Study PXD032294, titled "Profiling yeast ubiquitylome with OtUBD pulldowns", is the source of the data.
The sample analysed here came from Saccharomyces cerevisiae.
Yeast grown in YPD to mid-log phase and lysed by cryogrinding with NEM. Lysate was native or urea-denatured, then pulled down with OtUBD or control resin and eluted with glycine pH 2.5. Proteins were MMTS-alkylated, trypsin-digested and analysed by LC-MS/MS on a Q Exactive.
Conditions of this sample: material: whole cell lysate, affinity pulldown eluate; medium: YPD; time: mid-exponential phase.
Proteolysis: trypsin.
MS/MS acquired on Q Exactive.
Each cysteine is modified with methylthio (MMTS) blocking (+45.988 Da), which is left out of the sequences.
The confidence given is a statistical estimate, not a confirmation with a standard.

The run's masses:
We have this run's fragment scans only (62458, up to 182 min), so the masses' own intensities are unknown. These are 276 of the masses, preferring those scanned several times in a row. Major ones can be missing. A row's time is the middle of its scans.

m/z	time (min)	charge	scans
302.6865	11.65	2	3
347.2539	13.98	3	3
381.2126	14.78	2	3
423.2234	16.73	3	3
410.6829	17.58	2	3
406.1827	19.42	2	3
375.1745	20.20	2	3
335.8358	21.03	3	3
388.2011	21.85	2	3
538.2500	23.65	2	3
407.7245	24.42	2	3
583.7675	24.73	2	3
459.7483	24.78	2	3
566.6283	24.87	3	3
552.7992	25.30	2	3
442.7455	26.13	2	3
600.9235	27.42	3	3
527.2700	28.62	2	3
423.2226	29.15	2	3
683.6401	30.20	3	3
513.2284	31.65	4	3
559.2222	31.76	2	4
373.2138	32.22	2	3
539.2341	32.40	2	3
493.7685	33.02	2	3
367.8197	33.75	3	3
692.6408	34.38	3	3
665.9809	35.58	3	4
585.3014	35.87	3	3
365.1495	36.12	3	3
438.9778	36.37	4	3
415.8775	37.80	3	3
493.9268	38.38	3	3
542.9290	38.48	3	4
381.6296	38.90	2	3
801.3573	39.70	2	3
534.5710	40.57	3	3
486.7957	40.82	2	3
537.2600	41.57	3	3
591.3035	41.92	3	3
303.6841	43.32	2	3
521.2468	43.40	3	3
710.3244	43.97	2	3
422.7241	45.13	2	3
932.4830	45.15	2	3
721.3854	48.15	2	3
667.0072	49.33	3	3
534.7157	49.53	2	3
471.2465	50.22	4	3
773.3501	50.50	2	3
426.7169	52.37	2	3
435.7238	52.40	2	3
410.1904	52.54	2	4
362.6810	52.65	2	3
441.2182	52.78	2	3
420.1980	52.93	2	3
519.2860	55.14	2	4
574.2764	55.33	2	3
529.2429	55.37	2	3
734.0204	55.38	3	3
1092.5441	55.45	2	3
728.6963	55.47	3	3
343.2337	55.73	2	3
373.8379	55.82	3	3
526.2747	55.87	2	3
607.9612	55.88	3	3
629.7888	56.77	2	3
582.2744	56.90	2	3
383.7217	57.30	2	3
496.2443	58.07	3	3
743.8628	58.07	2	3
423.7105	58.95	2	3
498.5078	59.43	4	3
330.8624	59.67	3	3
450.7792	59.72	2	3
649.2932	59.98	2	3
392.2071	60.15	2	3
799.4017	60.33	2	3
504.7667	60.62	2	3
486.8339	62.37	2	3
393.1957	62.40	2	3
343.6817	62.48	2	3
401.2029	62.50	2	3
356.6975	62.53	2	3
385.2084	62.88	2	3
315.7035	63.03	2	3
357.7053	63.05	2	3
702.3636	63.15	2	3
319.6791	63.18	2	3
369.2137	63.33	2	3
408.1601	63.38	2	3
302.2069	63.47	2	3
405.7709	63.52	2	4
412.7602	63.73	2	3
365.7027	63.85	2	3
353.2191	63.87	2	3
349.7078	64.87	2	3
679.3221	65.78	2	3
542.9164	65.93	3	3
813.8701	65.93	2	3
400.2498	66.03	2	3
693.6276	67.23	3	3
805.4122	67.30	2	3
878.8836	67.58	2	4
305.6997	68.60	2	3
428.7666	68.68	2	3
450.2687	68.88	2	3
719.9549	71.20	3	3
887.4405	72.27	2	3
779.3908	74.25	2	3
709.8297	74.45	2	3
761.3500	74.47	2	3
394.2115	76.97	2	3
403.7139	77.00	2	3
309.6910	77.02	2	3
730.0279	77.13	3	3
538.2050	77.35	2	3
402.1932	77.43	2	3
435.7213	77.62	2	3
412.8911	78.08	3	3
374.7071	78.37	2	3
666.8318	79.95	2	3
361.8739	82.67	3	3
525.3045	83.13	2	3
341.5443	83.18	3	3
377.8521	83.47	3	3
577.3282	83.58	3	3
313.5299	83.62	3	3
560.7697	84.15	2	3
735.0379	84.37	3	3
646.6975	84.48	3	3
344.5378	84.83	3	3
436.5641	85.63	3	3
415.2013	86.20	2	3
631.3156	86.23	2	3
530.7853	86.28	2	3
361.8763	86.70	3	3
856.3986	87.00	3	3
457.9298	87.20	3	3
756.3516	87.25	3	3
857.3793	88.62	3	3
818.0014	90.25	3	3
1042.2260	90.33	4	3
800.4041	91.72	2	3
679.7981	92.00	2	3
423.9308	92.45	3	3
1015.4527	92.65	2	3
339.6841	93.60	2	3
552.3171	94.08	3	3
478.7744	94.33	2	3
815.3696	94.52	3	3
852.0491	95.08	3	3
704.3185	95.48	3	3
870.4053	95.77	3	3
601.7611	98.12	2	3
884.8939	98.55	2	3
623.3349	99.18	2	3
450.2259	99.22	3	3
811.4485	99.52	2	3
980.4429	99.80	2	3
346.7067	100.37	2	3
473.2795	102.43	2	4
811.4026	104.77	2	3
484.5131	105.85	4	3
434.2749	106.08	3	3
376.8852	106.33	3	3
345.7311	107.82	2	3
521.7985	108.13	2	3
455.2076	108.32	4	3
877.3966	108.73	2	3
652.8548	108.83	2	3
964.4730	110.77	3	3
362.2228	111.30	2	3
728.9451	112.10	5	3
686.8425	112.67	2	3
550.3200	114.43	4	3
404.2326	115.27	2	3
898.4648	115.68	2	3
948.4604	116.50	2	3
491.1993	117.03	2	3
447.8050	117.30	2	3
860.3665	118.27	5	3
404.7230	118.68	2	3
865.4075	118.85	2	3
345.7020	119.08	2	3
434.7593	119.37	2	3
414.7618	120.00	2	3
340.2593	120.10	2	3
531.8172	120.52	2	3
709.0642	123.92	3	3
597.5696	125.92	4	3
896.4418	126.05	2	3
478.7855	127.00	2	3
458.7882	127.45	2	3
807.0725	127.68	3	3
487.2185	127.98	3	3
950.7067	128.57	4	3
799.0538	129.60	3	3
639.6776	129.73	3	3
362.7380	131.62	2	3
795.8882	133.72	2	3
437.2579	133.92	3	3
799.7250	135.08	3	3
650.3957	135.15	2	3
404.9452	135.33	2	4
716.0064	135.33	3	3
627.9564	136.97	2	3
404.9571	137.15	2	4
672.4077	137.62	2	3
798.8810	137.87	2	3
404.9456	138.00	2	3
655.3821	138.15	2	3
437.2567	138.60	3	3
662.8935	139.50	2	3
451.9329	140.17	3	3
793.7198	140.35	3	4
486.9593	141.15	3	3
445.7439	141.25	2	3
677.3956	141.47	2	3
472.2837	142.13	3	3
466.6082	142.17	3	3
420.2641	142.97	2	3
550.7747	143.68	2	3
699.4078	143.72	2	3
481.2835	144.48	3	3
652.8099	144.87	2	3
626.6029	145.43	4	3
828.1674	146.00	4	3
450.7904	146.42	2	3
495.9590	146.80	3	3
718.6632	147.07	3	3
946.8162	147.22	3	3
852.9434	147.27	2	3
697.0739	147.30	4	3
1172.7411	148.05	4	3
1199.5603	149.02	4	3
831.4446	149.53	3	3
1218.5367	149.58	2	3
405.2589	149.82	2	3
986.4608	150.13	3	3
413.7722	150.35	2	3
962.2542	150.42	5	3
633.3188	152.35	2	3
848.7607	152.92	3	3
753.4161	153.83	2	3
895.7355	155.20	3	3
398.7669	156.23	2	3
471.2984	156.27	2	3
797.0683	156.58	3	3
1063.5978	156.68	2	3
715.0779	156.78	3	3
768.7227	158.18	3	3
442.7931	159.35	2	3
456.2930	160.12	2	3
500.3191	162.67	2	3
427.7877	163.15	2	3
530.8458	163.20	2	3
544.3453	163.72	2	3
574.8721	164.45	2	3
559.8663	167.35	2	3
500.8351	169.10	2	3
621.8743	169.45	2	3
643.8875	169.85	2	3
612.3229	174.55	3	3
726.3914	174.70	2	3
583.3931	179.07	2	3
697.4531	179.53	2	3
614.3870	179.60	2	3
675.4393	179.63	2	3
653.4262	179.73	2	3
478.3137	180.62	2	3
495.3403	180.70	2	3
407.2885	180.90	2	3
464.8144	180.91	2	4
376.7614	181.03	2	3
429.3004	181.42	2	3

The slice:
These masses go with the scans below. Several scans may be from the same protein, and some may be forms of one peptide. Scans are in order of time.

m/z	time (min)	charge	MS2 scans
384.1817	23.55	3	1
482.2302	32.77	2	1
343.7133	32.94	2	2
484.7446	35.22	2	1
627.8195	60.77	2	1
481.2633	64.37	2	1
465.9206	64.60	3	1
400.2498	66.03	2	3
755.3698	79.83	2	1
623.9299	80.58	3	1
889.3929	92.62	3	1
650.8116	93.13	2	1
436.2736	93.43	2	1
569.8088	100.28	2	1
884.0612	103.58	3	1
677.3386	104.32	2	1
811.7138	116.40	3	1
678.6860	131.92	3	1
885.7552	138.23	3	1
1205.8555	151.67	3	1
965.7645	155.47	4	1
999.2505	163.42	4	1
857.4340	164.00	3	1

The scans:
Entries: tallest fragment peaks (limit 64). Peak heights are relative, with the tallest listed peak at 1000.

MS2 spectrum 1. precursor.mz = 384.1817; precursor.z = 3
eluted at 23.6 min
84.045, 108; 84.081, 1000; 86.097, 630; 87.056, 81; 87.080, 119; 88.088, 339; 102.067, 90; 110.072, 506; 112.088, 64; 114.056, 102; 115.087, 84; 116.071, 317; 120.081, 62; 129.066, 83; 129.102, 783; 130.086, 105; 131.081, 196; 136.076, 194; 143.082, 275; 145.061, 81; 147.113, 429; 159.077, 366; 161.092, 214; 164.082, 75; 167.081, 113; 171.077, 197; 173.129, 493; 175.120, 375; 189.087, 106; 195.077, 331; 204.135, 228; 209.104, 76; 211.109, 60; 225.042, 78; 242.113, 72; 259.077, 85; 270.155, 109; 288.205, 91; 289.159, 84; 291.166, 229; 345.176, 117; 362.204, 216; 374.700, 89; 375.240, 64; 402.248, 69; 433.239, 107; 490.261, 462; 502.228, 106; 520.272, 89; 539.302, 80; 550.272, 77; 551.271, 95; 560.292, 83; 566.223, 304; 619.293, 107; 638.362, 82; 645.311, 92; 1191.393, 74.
Best match: unidentified

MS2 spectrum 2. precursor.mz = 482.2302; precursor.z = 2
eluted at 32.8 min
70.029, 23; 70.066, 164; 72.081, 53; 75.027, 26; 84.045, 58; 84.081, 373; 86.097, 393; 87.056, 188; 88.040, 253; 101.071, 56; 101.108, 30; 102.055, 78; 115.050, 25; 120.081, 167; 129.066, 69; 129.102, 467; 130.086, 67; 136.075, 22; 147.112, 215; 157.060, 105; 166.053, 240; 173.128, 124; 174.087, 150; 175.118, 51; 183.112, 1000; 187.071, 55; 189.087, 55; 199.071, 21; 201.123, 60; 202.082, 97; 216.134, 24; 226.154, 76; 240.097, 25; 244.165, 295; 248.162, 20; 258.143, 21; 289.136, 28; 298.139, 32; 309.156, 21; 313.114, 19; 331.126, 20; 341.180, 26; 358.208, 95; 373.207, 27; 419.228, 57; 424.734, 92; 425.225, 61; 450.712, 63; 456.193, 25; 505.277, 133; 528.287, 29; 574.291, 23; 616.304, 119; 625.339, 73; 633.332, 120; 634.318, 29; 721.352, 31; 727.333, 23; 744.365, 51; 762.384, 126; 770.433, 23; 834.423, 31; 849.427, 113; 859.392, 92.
Best match: NSEQFNPK
Reliability: 99%
Other contenders: none
Fragment assignments:
| m/z | ion |
|---|---|
| 147.11 | y1 |
| 244.17 | y2 |
| 358.21 | y3 |
| 505.28 | y4 |
| 633.33 | y5 |
| 762.38 | y6 |
| 849.43 | y7 |
| 202.08 | b2 |
| 331.13 | b3 |
| 129.10 | y1-18 |
| 130.09 | y1-17 |
| 226.15 | y2-18 |
| 341.18 | y3-17 |
| 616.30 | y5-17 |
| 744.37 | y6-18 |
| 313.11 | b3-18 |
| 87.06 | a1 |
| 174.09 | a2 |
| 70.07 | imm P |
| 84.05 | imm E-18 |
| 84.08 | imm K-17 |
| 101.07 | imm Q |
| 101.11 | imm K |
| 102.06 | imm E |
| 120.08 | imm F |

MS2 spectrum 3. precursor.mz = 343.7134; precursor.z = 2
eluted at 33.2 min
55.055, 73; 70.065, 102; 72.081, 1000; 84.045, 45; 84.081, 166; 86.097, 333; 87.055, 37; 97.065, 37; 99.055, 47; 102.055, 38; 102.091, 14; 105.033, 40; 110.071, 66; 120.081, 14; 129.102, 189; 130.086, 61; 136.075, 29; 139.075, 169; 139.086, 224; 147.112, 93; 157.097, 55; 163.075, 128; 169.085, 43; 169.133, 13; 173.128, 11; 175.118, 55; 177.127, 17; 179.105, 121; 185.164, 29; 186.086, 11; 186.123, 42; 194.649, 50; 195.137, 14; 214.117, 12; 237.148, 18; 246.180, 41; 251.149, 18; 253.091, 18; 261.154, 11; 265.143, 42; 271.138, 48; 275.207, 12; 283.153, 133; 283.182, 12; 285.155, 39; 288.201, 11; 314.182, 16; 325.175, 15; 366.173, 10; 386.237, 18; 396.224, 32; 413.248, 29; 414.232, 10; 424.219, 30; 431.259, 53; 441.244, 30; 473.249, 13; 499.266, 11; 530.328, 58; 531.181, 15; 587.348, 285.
Best match: VGVNAVK
Reliability: 98%
Other contenders: none
Fragment assignments:
| m/z | ion |
|---|---|
| 147.11 | y1 |
| 246.18 | y2 |
| 431.26 | y4 |
| 530.33 | y5 |
| 587.35 | y6 |
| 157.10 | b2 |
| 441.24 | b5 |
| 130.09 | y1-17 |
| 413.25 | y4-18 |
| 414.23 | y4-17 |
| 139.09 | b2-18 |
| 424.22 | b5-17 |
| 129.10 | a2 |
| 186.09 | int NA |
| 186.12 | int VN-28 |
| 214.12 | int VN |
| 271.14 | int GVN |
| 285.16 | int VNA |
| 72.08 | imm V |
| 84.08 | imm K-17 |
| 87.06 | imm N |

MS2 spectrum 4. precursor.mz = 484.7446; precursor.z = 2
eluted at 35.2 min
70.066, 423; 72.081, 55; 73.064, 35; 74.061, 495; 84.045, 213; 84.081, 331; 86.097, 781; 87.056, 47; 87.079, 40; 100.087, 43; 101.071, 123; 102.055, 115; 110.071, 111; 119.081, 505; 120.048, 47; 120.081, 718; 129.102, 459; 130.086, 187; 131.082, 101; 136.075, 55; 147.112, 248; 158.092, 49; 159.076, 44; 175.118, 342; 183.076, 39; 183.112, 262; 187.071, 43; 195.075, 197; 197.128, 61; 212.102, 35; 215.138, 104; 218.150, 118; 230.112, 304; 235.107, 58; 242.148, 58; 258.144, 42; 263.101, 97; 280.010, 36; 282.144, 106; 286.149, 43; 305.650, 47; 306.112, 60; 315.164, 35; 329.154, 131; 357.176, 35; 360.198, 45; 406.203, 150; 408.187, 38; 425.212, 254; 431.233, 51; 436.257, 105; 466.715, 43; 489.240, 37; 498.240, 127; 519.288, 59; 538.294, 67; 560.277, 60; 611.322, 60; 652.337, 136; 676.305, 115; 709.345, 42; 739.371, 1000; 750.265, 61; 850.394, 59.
Best match: TQSNLSYR
Reliability: 99%
Other contenders: none
Fragment assignments:
| m/z | ion |
|---|---|
| 175.12 | y1 |
| 425.21 | y3 |
| 538.29 | y4 |
| 652.34 | y5 |
| 739.37 | y6 |
| 230.11 | b2 |
| 158.09 | y1-17 |
| 408.19 | y3-17 |
| 850.39 | y7-17 |
| 212.10 | b2-18 |
| 74.06 | a1 |
| 315.16 | int SNL |
| 84.05 | imm Q-17 |
| 86.10 | imm L/I |
| 87.06 | imm N |
| 101.07 | imm Q |
| 136.08 | imm Y |

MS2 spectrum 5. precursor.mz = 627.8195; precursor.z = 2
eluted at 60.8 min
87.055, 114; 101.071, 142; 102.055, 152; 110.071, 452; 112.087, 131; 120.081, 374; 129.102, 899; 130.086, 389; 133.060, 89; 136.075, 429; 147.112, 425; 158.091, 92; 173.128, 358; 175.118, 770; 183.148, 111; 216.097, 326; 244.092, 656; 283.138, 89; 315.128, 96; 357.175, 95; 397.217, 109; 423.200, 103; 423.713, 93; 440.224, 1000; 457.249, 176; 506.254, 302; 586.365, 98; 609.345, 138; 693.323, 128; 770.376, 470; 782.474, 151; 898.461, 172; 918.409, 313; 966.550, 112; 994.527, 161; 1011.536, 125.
Best match: NEIYTKPFDK
Reliability: 90%
Other contenders: none
Fragment assignments:
| m/z | ion |
|---|---|
| 147.11 | y1 |
| 506.25 | y4 |
| 898.46 | y7 |
| 1011.54 | y8 |
| 244.09 | b2 |
| 357.18 | b3 |
| 423.71 | b7^2+ |
| 129.10 | y1-18 |
| 130.09 | y1-17 |
| 994.53 | y8-17 |
| 87.06 | a1 |
| 216.10 | a2 |
| 102.06 | imm E |
| 120.08 | imm F |
| 136.08 | imm Y |

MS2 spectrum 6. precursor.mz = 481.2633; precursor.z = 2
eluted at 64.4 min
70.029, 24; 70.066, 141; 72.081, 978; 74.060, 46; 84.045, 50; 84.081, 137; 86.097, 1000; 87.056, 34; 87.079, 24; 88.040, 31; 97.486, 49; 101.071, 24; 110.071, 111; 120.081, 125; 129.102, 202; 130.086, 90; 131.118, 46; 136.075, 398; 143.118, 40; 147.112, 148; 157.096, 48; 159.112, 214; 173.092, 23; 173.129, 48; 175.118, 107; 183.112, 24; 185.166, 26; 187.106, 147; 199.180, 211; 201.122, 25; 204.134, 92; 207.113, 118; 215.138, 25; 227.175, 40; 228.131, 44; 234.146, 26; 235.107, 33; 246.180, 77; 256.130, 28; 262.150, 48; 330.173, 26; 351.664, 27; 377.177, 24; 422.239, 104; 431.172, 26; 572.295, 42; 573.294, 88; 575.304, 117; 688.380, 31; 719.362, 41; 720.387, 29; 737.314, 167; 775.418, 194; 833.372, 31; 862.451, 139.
Best match: VSSIDDVVK
Reliability: 99%
Other contenders: none
Fragment assignments:
| m/z | ion |
|---|---|
| 147.11 | y1 |
| 246.18 | y2 |
| 575.30 | y5 |
| 688.38 | y6 |
| 775.42 | y7 |
| 862.45 | y8 |
| 187.11 | b2 |
| 129.10 | y1-18 |
| 130.09 | y1-17 |
| 256.13 | b3-18 |
| 159.11 | a2 |
| 173.13 | int SI-28 |
| 183.11 | int SI-18 |
| 201.12 | int SI |
| 431.17 | int SIDD |
| 72.08 | imm V |
| 84.08 | imm K-17 |
| 86.10 | imm L/I |
| 88.04 | imm D |

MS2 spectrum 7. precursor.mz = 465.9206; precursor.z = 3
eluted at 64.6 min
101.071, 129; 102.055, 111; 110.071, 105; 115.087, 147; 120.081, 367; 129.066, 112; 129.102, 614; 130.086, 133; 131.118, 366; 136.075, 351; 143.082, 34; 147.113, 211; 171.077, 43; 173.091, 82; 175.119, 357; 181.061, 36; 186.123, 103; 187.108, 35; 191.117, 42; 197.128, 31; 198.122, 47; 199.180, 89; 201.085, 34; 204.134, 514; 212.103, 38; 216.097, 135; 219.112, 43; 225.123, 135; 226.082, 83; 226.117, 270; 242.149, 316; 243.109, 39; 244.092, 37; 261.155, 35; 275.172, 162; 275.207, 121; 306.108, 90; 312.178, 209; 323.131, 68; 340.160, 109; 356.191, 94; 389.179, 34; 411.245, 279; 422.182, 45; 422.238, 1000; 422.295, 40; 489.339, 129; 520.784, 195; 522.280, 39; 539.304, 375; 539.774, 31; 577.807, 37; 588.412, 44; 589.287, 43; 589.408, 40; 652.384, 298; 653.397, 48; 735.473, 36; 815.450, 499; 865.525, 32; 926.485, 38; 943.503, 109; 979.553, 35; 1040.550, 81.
Best match: LQNPQYLQVHR
Reliability: 99%
Other contenders: none
Fragment assignments:
| m/z | ion |
|---|---|
| 175.12 | y1 |
| 312.18 | y2 |
| 411.25 | y3 |
| 539.30 | y4 |
| 652.38 | y5 |
| 815.45 | y6 |
| 943.50 | y7 |
| 1040.55 | y8 |
| 520.78 | y8^2+ |
| 577.81 | y9^2+ |
| 242.15 | b2 |
| 356.19 | b3 |
| 522.28 | y4-17 |
| 926.49 | y7-17 |
| 225.12 | b2-17 |
| 340.16 | int QNP |
| 389.18 | int PQY |
| 101.07 | imm Q |
| 110.07 | imm H |
| 136.08 | imm Y |

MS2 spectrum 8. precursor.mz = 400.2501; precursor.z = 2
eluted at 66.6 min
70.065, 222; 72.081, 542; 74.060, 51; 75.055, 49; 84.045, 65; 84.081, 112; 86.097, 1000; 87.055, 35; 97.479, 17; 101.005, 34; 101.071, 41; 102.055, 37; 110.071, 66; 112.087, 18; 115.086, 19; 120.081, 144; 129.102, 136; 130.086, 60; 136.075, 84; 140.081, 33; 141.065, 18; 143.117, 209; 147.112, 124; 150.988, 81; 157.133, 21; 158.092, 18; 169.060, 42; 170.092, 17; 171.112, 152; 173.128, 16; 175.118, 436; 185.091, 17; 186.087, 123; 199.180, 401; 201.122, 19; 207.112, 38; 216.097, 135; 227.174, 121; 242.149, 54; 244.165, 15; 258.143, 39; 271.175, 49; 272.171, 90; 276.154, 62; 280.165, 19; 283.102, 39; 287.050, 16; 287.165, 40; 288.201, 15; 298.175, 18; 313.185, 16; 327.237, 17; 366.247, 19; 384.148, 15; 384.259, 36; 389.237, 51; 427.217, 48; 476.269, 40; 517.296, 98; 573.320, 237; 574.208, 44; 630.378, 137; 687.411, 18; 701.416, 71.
Best match: IIPSLEK
Reliability: 95%
Other contenders: none
Fragment assignments:
| m/z | ion |
|---|---|
| 147.11 | y1 |
| 276.15 | y2 |
| 389.24 | y3 |
| 476.27 | y4 |
| 573.32 | y5 |
| 287.17 | y5^2+ |
| 227.17 | b2 |
| 129.10 | y1-18 |
| 130.09 | y1-17 |
| 258.14 | y2-18 |
| 199.18 | a2 |
| 280.17 | int IPS-18 |
| 298.18 | int IPS |
| 427.22 | int PSLE |
| 70.07 | imm P |
| 84.05 | imm E-18 |
| 84.08 | imm K-17 |
| 86.10 | imm L/I |
| 102.06 | imm E |

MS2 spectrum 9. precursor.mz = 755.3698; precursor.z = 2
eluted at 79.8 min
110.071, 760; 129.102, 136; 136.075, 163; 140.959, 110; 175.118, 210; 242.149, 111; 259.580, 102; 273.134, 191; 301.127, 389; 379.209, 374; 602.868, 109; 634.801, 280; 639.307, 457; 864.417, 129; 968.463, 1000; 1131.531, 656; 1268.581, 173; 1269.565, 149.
Best match: LQHYTLDYVSDR
Reliability: 90%
Other contenders: none
Fragment assignments:
| m/z | ion |
|---|---|
| 175.12 | y1 |
| 639.31 | y5 |
| 968.46 | y8 |
| 1131.53 | y9 |
| 1268.58 | y10 |
| 634.80 | y10^2+ |
| 242.15 | b2 |
| 379.21 | b3 |
| 273.13 | int HY-28 |
| 301.13 | int HY |
| 110.07 | imm H |
| 136.08 | imm Y |

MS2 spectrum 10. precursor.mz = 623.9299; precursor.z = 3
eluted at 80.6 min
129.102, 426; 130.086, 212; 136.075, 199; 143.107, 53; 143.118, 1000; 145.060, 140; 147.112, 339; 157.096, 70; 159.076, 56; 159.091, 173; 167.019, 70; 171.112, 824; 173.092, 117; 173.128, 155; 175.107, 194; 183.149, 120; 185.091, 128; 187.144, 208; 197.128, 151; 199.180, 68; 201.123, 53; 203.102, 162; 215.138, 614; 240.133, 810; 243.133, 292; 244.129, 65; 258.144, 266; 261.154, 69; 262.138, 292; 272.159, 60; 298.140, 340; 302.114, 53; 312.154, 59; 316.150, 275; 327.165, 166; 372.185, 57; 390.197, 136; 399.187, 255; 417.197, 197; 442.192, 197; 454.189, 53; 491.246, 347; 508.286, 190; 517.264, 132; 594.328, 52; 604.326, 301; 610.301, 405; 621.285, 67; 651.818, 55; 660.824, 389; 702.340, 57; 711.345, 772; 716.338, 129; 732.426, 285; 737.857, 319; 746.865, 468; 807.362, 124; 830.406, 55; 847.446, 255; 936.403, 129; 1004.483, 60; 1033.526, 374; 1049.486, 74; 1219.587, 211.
Best match: no confident match

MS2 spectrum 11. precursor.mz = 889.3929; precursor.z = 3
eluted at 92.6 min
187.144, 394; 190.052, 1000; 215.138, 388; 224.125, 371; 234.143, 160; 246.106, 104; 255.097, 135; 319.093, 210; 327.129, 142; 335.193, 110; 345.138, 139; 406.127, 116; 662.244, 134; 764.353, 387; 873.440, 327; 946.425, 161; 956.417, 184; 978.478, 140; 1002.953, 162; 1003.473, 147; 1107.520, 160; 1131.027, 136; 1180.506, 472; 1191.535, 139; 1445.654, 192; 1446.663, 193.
Best match: (ac)-M(ox)ESQQLSNYPHISHGSACASVTSK
Reliability: 90%
Other contenders: none
Fragment assignments:
| m/z | ion |
|---|---|
| 234.14 | y2 |
| 335.19 | y3 |
| 956.42 | y10 |
| 1180.51 | y12 |
| 764.35 | y15^2+ |
| 946.43 | y18^2+ |
| 1002.95 | y19^2+ |
| 1131.03 | y21^2+ |
| 190.05 | b1 |
| 319.09 | b2 |
| 406.13 | b3 |
| 662.24 | b5 |
| 255.10 | b2-64 |
| 327.13 | int ESQ-18 |
| 345.14 | int ESQ |

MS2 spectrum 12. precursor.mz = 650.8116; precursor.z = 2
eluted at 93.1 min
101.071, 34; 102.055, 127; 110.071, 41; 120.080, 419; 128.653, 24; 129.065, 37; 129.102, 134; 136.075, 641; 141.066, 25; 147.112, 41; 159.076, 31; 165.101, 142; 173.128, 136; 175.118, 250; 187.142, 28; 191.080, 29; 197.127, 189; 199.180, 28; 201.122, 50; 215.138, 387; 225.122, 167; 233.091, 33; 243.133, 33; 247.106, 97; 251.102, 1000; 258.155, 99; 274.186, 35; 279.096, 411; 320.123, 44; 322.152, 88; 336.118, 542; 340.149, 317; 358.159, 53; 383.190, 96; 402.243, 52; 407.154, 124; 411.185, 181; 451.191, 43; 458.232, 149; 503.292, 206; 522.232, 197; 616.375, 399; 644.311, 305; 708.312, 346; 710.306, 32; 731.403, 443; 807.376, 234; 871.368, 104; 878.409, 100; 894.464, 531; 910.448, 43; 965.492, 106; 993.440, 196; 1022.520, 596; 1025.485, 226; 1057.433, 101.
Best match: DYGAYDLTQVR
Reliability: 99%
Other contenders: none
Fragment assignments:
| m/z | ion |
|---|---|
| 175.12 | y1 |
| 274.19 | y2 |
| 402.24 | y3 |
| 503.29 | y4 |
| 616.38 | y5 |
| 731.40 | y6 |
| 894.46 | y7 |
| 965.49 | y8 |
| 1022.52 | y9 |
| 279.10 | b2 |
| 336.12 | b3 |
| 407.15 | b4 |
| 251.10 | a2 |
| 129.07 | int GA |
| 187.14 | int LT-28 |
| 197.13 | int LT-18 |
| 215.14 | int LT |
| 101.07 | imm Q |
| 136.08 | imm Y |

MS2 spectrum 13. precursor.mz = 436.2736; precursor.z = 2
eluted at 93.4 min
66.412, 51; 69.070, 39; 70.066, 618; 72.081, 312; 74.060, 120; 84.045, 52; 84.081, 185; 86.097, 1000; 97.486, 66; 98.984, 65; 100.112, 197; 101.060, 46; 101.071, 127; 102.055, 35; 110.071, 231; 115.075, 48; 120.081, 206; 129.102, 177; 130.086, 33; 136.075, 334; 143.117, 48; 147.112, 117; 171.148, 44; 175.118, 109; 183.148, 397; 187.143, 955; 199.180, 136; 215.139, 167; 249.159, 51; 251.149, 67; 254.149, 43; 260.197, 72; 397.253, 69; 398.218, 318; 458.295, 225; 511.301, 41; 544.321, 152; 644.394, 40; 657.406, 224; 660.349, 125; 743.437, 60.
Best match: TLLFHIK
Reliability: 99%
Other contenders: none
Fragment assignments:
| m/z | ion |
|---|---|
| 147.11 | y1 |
| 260.20 | y2 |
| 397.25 | y3 |
| 544.32 | y4 |
| 657.41 | y5 |
| 215.14 | b2 |
| 129.10 | y1-18 |
| 130.09 | y1-17 |
| 74.06 | a1 |
| 187.14 | a2 |
| 251.15 | int HI |
| 398.22 | int LFH |
| 511.30 | int LLFH |
| 84.08 | imm K-17 |
| 86.10 | imm L/I |
| 110.07 | imm H |
| 120.08 | imm F |

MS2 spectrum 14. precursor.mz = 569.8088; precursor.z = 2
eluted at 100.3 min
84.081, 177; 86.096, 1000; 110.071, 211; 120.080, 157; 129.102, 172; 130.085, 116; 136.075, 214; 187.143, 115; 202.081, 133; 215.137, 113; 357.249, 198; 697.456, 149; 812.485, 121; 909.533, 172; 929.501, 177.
Best match: NDPDGLGLPLK
Reliability: 90%
Other contenders: none
Fragment assignments:
| m/z | ion |
|---|---|
| 357.25 | y3 |
| 697.46 | y7 |
| 812.49 | y8 |
| 909.53 | y9 |
| 129.10 | y1-18 |
| 130.09 | y1-17 |
| 202.08 | a2 |
| 84.08 | imm K-17 |
| 86.10 | imm L/I |

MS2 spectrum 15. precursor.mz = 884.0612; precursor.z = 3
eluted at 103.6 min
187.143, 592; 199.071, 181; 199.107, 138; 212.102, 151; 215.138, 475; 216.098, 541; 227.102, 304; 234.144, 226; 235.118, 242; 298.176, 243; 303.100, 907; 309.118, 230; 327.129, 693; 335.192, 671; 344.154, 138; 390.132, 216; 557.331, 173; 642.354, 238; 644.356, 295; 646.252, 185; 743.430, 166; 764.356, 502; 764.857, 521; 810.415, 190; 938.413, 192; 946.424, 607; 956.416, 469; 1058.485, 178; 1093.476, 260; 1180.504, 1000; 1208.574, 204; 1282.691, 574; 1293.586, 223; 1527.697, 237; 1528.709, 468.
Compared with scan 11, this peptide measures about 16.00 Da lighter. The peaks in common include scan 11's y2, y3, y10, y12, y15^2+ and y18^2+. Moved by the same mass: that scan's b2 to 303.10, b3 to 390.13, b5 to 646.25.
Best match: (ac)-MESQQLSNYPHISHGSACASVTSK
Reliability: 90%
Other contenders: none
Fragment assignments:
| m/z | ion |
|---|---|
| 234.14 | y2 |
| 335.19 | y3 |
| 956.42 | y10 |
| 1093.48 | y11 |
| 1180.50 | y12 |
| 1293.59 | y13 |
| 1527.70 | y15 |
| 764.36 | y15^2+ |
| 946.42 | y18^2+ |
| 303.10 | b2 |
| 390.13 | b3 |
| 646.25 | b5 |
| 938.41 | y10-18 |
| 1058.49 | y20-17^2+ |
| 216.10 | int SQ |
| 235.12 | int PH |
| 344.15 | int SQQ |
| 764.86 | y15^2+ isotope |

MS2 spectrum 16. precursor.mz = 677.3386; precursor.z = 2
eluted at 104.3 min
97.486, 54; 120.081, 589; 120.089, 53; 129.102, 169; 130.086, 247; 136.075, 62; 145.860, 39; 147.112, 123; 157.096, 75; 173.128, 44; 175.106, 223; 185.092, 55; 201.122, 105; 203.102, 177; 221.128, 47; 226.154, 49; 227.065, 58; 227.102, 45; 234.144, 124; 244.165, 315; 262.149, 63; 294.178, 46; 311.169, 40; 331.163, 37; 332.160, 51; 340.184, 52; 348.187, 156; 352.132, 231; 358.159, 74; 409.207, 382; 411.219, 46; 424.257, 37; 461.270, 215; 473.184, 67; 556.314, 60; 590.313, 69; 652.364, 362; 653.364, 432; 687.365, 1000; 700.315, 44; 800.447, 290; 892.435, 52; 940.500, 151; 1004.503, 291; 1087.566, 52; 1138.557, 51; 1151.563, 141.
Best match: TTFGM(ox)LPELNSK
Reliability: 99%
Other contenders: none
Fragment assignments:
| m/z | ion |
|---|---|
| 147.11 | y1 |
| 234.14 | y2 |
| 348.19 | y3 |
| 461.27 | y4 |
| 590.31 | y5 |
| 687.37 | y6 |
| 800.45 | y7 |
| 1004.50 | y9 |
| 1151.56 | y10 |
| 203.10 | b2 |
| 129.10 | y1-18 |
| 130.09 | y1-17 |
| 331.16 | y3-17 |
| 940.50 | y9-64 |
| 1087.57 | y10-64 |
| 185.09 | b2-18 |
| 332.16 | b3-18 |
| 175.11 | a2 |
| 227.10 | int PE |
| 340.18 | int LPE |
| 352.13 | int FGM(ox) |
| 120.08 | imm F |

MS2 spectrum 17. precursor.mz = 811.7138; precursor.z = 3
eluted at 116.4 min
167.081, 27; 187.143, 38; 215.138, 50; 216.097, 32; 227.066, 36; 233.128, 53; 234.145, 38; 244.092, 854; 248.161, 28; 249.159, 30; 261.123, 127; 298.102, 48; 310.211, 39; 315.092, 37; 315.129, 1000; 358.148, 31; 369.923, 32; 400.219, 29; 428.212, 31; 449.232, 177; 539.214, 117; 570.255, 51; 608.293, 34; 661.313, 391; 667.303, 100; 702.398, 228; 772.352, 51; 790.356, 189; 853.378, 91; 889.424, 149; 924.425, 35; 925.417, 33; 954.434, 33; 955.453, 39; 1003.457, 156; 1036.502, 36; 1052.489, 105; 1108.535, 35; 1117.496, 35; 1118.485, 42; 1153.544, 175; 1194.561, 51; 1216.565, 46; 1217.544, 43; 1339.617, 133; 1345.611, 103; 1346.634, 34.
Best match: DQAIPYYDKWTYVEPDSQSK
Reliability: 99%
Other contenders: none
Fragment assignments:
| m/z | ion |
|---|---|
| 234.15 | y2 |
| 449.23 | y4 |
| 661.31 | y6 |
| 790.36 | y7 |
| 889.42 | y8 |
| 1052.49 | y9 |
| 1153.54 | y10 |
| 1339.62 | y11 |
| 1003.46 | y16^2+ |
| 244.09 | b2 |
| 315.13 | b3 |
| 428.21 | b4 |
| 772.35 | y7-18 |
| 227.07 | b2-17 |
| 298.10 | b3-17 |
| 216.10 | a2 |
| 400.22 | a4 |
| 233.13 | int PY-28 |
| 261.12 | int PY |
| 539.21 | int PYYD |
| 570.26 | int YYDK |
| 667.30 | int PYYDK |

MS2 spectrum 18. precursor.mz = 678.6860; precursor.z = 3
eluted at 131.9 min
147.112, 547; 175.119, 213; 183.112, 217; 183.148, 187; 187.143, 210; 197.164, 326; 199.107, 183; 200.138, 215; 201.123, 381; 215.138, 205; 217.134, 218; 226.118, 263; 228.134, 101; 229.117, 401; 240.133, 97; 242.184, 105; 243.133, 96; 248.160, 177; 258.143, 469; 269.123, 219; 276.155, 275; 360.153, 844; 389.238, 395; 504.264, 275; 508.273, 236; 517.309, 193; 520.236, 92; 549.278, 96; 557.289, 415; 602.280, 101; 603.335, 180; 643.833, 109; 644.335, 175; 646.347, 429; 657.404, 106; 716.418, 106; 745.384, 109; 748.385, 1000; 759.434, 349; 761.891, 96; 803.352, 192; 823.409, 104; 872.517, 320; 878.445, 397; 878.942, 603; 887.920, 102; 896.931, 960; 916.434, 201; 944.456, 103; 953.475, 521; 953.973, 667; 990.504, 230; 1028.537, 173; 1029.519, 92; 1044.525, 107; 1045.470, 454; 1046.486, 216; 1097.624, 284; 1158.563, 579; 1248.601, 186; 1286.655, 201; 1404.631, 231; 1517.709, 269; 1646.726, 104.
Best match: KLTCRPGLELEPFDLEK
Reliability: 99%
Other contenders: none
Fragment assignments:
| m/z | ion |
|---|---|
| 147.11 | y1 |
| 276.16 | y2 |
| 389.24 | y3 |
| 504.26 | y4 |
| 748.39 | y6 |
| 990.50 | y8 |
| 896.93 | y15^2+ |
| 953.48 | y16^2+ |
| 242.18 | b2 |
| 745.38 | b6 |
| 1044.53 | b9 |
| 1286.66 | b11 |
| 643.83 | b11^2+ |
| 823.41 | b14^2+ |
| 944.46 | b16^2+ |
| 258.14 | y2-18 |
| 887.92 | y15-18^2+ |
| 360.15 | int PFD |
| 520.24 | int LTCR |
| 602.28 | int PFDLE |
| 953.97 | y16^2+ isotope |

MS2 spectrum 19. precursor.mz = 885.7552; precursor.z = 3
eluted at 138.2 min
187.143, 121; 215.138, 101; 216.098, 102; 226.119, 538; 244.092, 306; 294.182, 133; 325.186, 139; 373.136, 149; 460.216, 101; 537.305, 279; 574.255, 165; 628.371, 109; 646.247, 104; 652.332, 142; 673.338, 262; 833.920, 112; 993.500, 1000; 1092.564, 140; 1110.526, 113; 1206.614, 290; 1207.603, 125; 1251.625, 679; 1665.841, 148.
Best match: NEEFGSPQVPSFQNVGGQVDGSVFK selected as M+2
Reliability: 80%
Other contenders: NEEFGSPQVPSFQN(deam)VGGQVDGSVFK selected as M+1 - 5%
Deamidation and a 13C precursor both add about 1 Da.
Fragment assignments under the best match:
| m/z | ion |
|---|---|
| 294.18 | y2 |
| 537.31 | y5 |
| 652.33 | y6 |
| 993.50 | y10 |
| 1092.56 | y11 |
| 1206.61 | y12 |
| 1665.84 | y16 |
| 244.09 | b2 |
| 373.14 | b3 |
| 646.25 | b6-18 |
| 216.10 | a2 |
| 226.12 | int PQ |
| 325.19 | int PQV |
| 460.22 | int PSFQ |

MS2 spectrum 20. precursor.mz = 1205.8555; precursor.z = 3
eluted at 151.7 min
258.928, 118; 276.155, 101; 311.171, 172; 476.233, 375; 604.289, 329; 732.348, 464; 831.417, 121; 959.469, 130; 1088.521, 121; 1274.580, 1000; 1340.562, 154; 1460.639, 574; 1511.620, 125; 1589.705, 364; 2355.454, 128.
Best match: NLTEESDVWDHNAWDNVEWGEEQVQQAEEK selected as M+1
Reliability: 75%
Other contenders: NLTEESDVWDHNAWDN(deam)VEWGEEQVQQAEEK - 10%
Deamidation and a 13C precursor both add about 1 Da.
Fragment assignments under the best match:
| m/z | ion |
|---|---|
| 276.16 | y2 |
| 476.23 | y4 |
| 604.29 | y5 |
| 732.35 | y6 |
| 831.42 | y7 |
| 959.47 | y8 |
| 1088.52 | y9 |
| 1274.58 | y11 |
| 1460.64 | y12 |
| 1589.71 | y13 |
| 1511.62 | b13 |
| 311.17 | b3-18 |

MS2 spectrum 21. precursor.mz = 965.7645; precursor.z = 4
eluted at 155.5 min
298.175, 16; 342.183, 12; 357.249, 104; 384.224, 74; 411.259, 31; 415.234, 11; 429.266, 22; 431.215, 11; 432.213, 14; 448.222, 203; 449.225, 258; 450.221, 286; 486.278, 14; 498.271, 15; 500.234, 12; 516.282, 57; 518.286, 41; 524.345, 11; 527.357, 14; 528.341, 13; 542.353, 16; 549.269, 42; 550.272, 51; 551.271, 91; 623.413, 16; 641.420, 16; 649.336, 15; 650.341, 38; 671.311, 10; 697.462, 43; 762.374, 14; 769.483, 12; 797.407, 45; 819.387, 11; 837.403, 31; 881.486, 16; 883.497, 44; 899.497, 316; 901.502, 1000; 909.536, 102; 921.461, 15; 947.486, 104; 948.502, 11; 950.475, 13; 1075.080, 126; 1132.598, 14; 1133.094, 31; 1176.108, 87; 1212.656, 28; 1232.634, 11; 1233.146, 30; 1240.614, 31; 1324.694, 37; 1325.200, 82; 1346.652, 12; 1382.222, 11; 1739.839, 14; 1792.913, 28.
Compared with scan 14, this peptide measures about 2721.43 Da heavier. Recurring here: that scan's y3, y7 and y9.
Best match: LLTTLVQNQSNPSISDPTTLLEAERNDPDGLGLPLK
Reliability: 90%
Other contenders: none
Fragment assignments:
| m/z | ion |
|---|---|
| 357.25 | y3 |
| 527.36 | y5 |
| 697.46 | y7 |
| 909.54 | y9 |
| 1075.08 | y20^2+ |
| 1132.60 | y21^2+ |
| 1176.11 | y22^2+ |
| 1232.63 | y23^2+ |
| 1324.69 | y25^2+ |
| 921.46 | y26^3+ |
| 950.48 | y27^3+ |
| 429.27 | b4 |
| 542.35 | b5 |
| 641.42 | b6 |
| 769.48 | b7 |
| 1212.66 | b11 |
| 411.26 | b4-18 |
| 524.35 | b5-18 |
| 623.41 | b6-18 |
| 1133.09 | y21^2+ isotope |
| 1233.15 | y23^2+ isotope |
| 1325.20 | y25^2+ isotope |

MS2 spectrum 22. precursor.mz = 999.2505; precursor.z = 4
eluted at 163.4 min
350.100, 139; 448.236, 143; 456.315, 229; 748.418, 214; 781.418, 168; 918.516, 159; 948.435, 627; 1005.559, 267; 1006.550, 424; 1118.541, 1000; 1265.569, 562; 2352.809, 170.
Best match: GPDPEVYQHEIPGGQLTNLLFQAQQLGLGEQWAETK selected as M+2
Reliability: 40%
Other contenders: GPDPEVYQHEIPGGQLTN(deam)LLFQAQQLGLGEQWAETK selected as M+1 - 10%
Deamidation and a 13C precursor both add about 1 Da.
Fragment assignments under the best match:
| m/z | ion |
|---|---|
| 448.24 | y4 |
| 948.44 | y8 |
| 1118.54 | y10 |
| 1265.57 | b11 |

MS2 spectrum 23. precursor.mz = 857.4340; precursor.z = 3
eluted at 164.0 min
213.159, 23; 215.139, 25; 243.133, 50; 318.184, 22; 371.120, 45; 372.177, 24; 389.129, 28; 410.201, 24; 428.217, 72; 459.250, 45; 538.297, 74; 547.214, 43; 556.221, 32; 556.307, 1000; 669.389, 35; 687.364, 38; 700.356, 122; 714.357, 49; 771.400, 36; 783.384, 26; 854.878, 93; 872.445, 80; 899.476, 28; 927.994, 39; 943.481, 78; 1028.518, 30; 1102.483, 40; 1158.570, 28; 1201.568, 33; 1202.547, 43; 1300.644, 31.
Best match: DGESVDASDLLVVLEEETLPPSQK
Reliability: 90%
Other contenders: none
Fragment assignments:
| m/z | ion |
|---|---|
| 459.25 | y4 |
| 556.31 | y5 |
| 669.39 | y6 |
| 899.48 | y8 |
| 1028.52 | y9 |
| 389.13 | b4 |
| 1102.48 | b11 |
| 538.30 | y5-18 |
| 371.12 | b4-18 |
| 213.16 | int LV |
| 215.14 | int TL |
| 243.13 | int LE |
| 372.18 | int LEE |
| 410.20 | int PPSQ |

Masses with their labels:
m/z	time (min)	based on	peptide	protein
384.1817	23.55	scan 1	not assigned	-
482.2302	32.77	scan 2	NSEQFNPK	ABP140
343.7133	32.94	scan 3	VGVNAVK	PYC2
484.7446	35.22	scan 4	TQSNLSYR	BLM10
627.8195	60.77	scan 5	NEIYTKPFDK	ERG7
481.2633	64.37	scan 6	VSSIDDVVK	CFT1
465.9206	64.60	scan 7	LQNPQYLQVHR	BLM10
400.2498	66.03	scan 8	IIPSLEK	BLM10
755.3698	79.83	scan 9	LQHYTLDYVSDR	BLM10
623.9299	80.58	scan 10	not assigned	-
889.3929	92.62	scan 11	(ac)-M(ox)ESQQLSNYPHISHGSACASVTSK	TY1B-PR2 (or a close relative)
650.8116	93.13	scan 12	DYGAYDLTQVR	ABP140
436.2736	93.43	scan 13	TLLFHIK	BLM10
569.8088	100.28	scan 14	NDPDGLGLPLK	BLM10
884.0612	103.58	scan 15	(ac)-MESQQLSNYPHISHGSACASVTSK	TY1B-PR2 (or a close relative)
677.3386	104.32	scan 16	TTFGM(ox)LPELNSK	ERV29
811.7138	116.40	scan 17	DQAIPYYDKWTYVEPDSQSK	TPO5
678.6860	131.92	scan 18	KLTCRPGLELEPFDLEK	PYC2 (or a close relative)
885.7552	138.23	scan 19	NEEFGSPQVPSFQNVGGQVDGSVFK selected as M+2 (uncertain)	CFT1
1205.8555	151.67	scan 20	NLTEESDVWDHNAWDNVEWGEEQVQQAEEK selected as M+1 (uncertain)	ABP140
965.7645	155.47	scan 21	LLTTLVQNQSNPSISDPTTLLEAERNDPDGLGLPLK	BLM10
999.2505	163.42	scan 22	GPDPEVYQHEIPGGQLTNLLFQAQQLGLGEQWAETK selected as M+2 (only a guess)	PYC2 (or a close relative), if the peptide is right
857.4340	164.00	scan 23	DGESVDASDLLVVLEEETLPPSQK	PYC2

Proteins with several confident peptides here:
- Scans 2, 12 and 20: 3 peptides of tRNA(Thr) (cytosine(32)-N(3))-methyltransferase (ABP140, Q08641). These scans cover residues 345-374, 477-484 and 547-557 of its 628 residues.
- Scans 3, 18 and 23: 3 peptides of Pyruvate carboxylase 2 (PYC2, P32327). These scans cover residues 683-689, 965-981 and 1156-1179 of its 1180 residues. 1 of the peptides could also come from a close relative. Scan 22 may belong here too.
- Scans 4, 7, 8, 9, 13, 14 and 21: 7 peptides of Proteasome activator BLM10 (BLM10, P43583). These scans cover residues 86-97, 842-848, 1039-1046, 1164-1174, 1321-1327 and 1804-1839 of its 2143 residues.
- Scans 6 and 19: 2 peptides of Protein CFT1 (CFT1, Q06632). These scans cover residues 519-527 and 1233-1257 of its 1357 residues.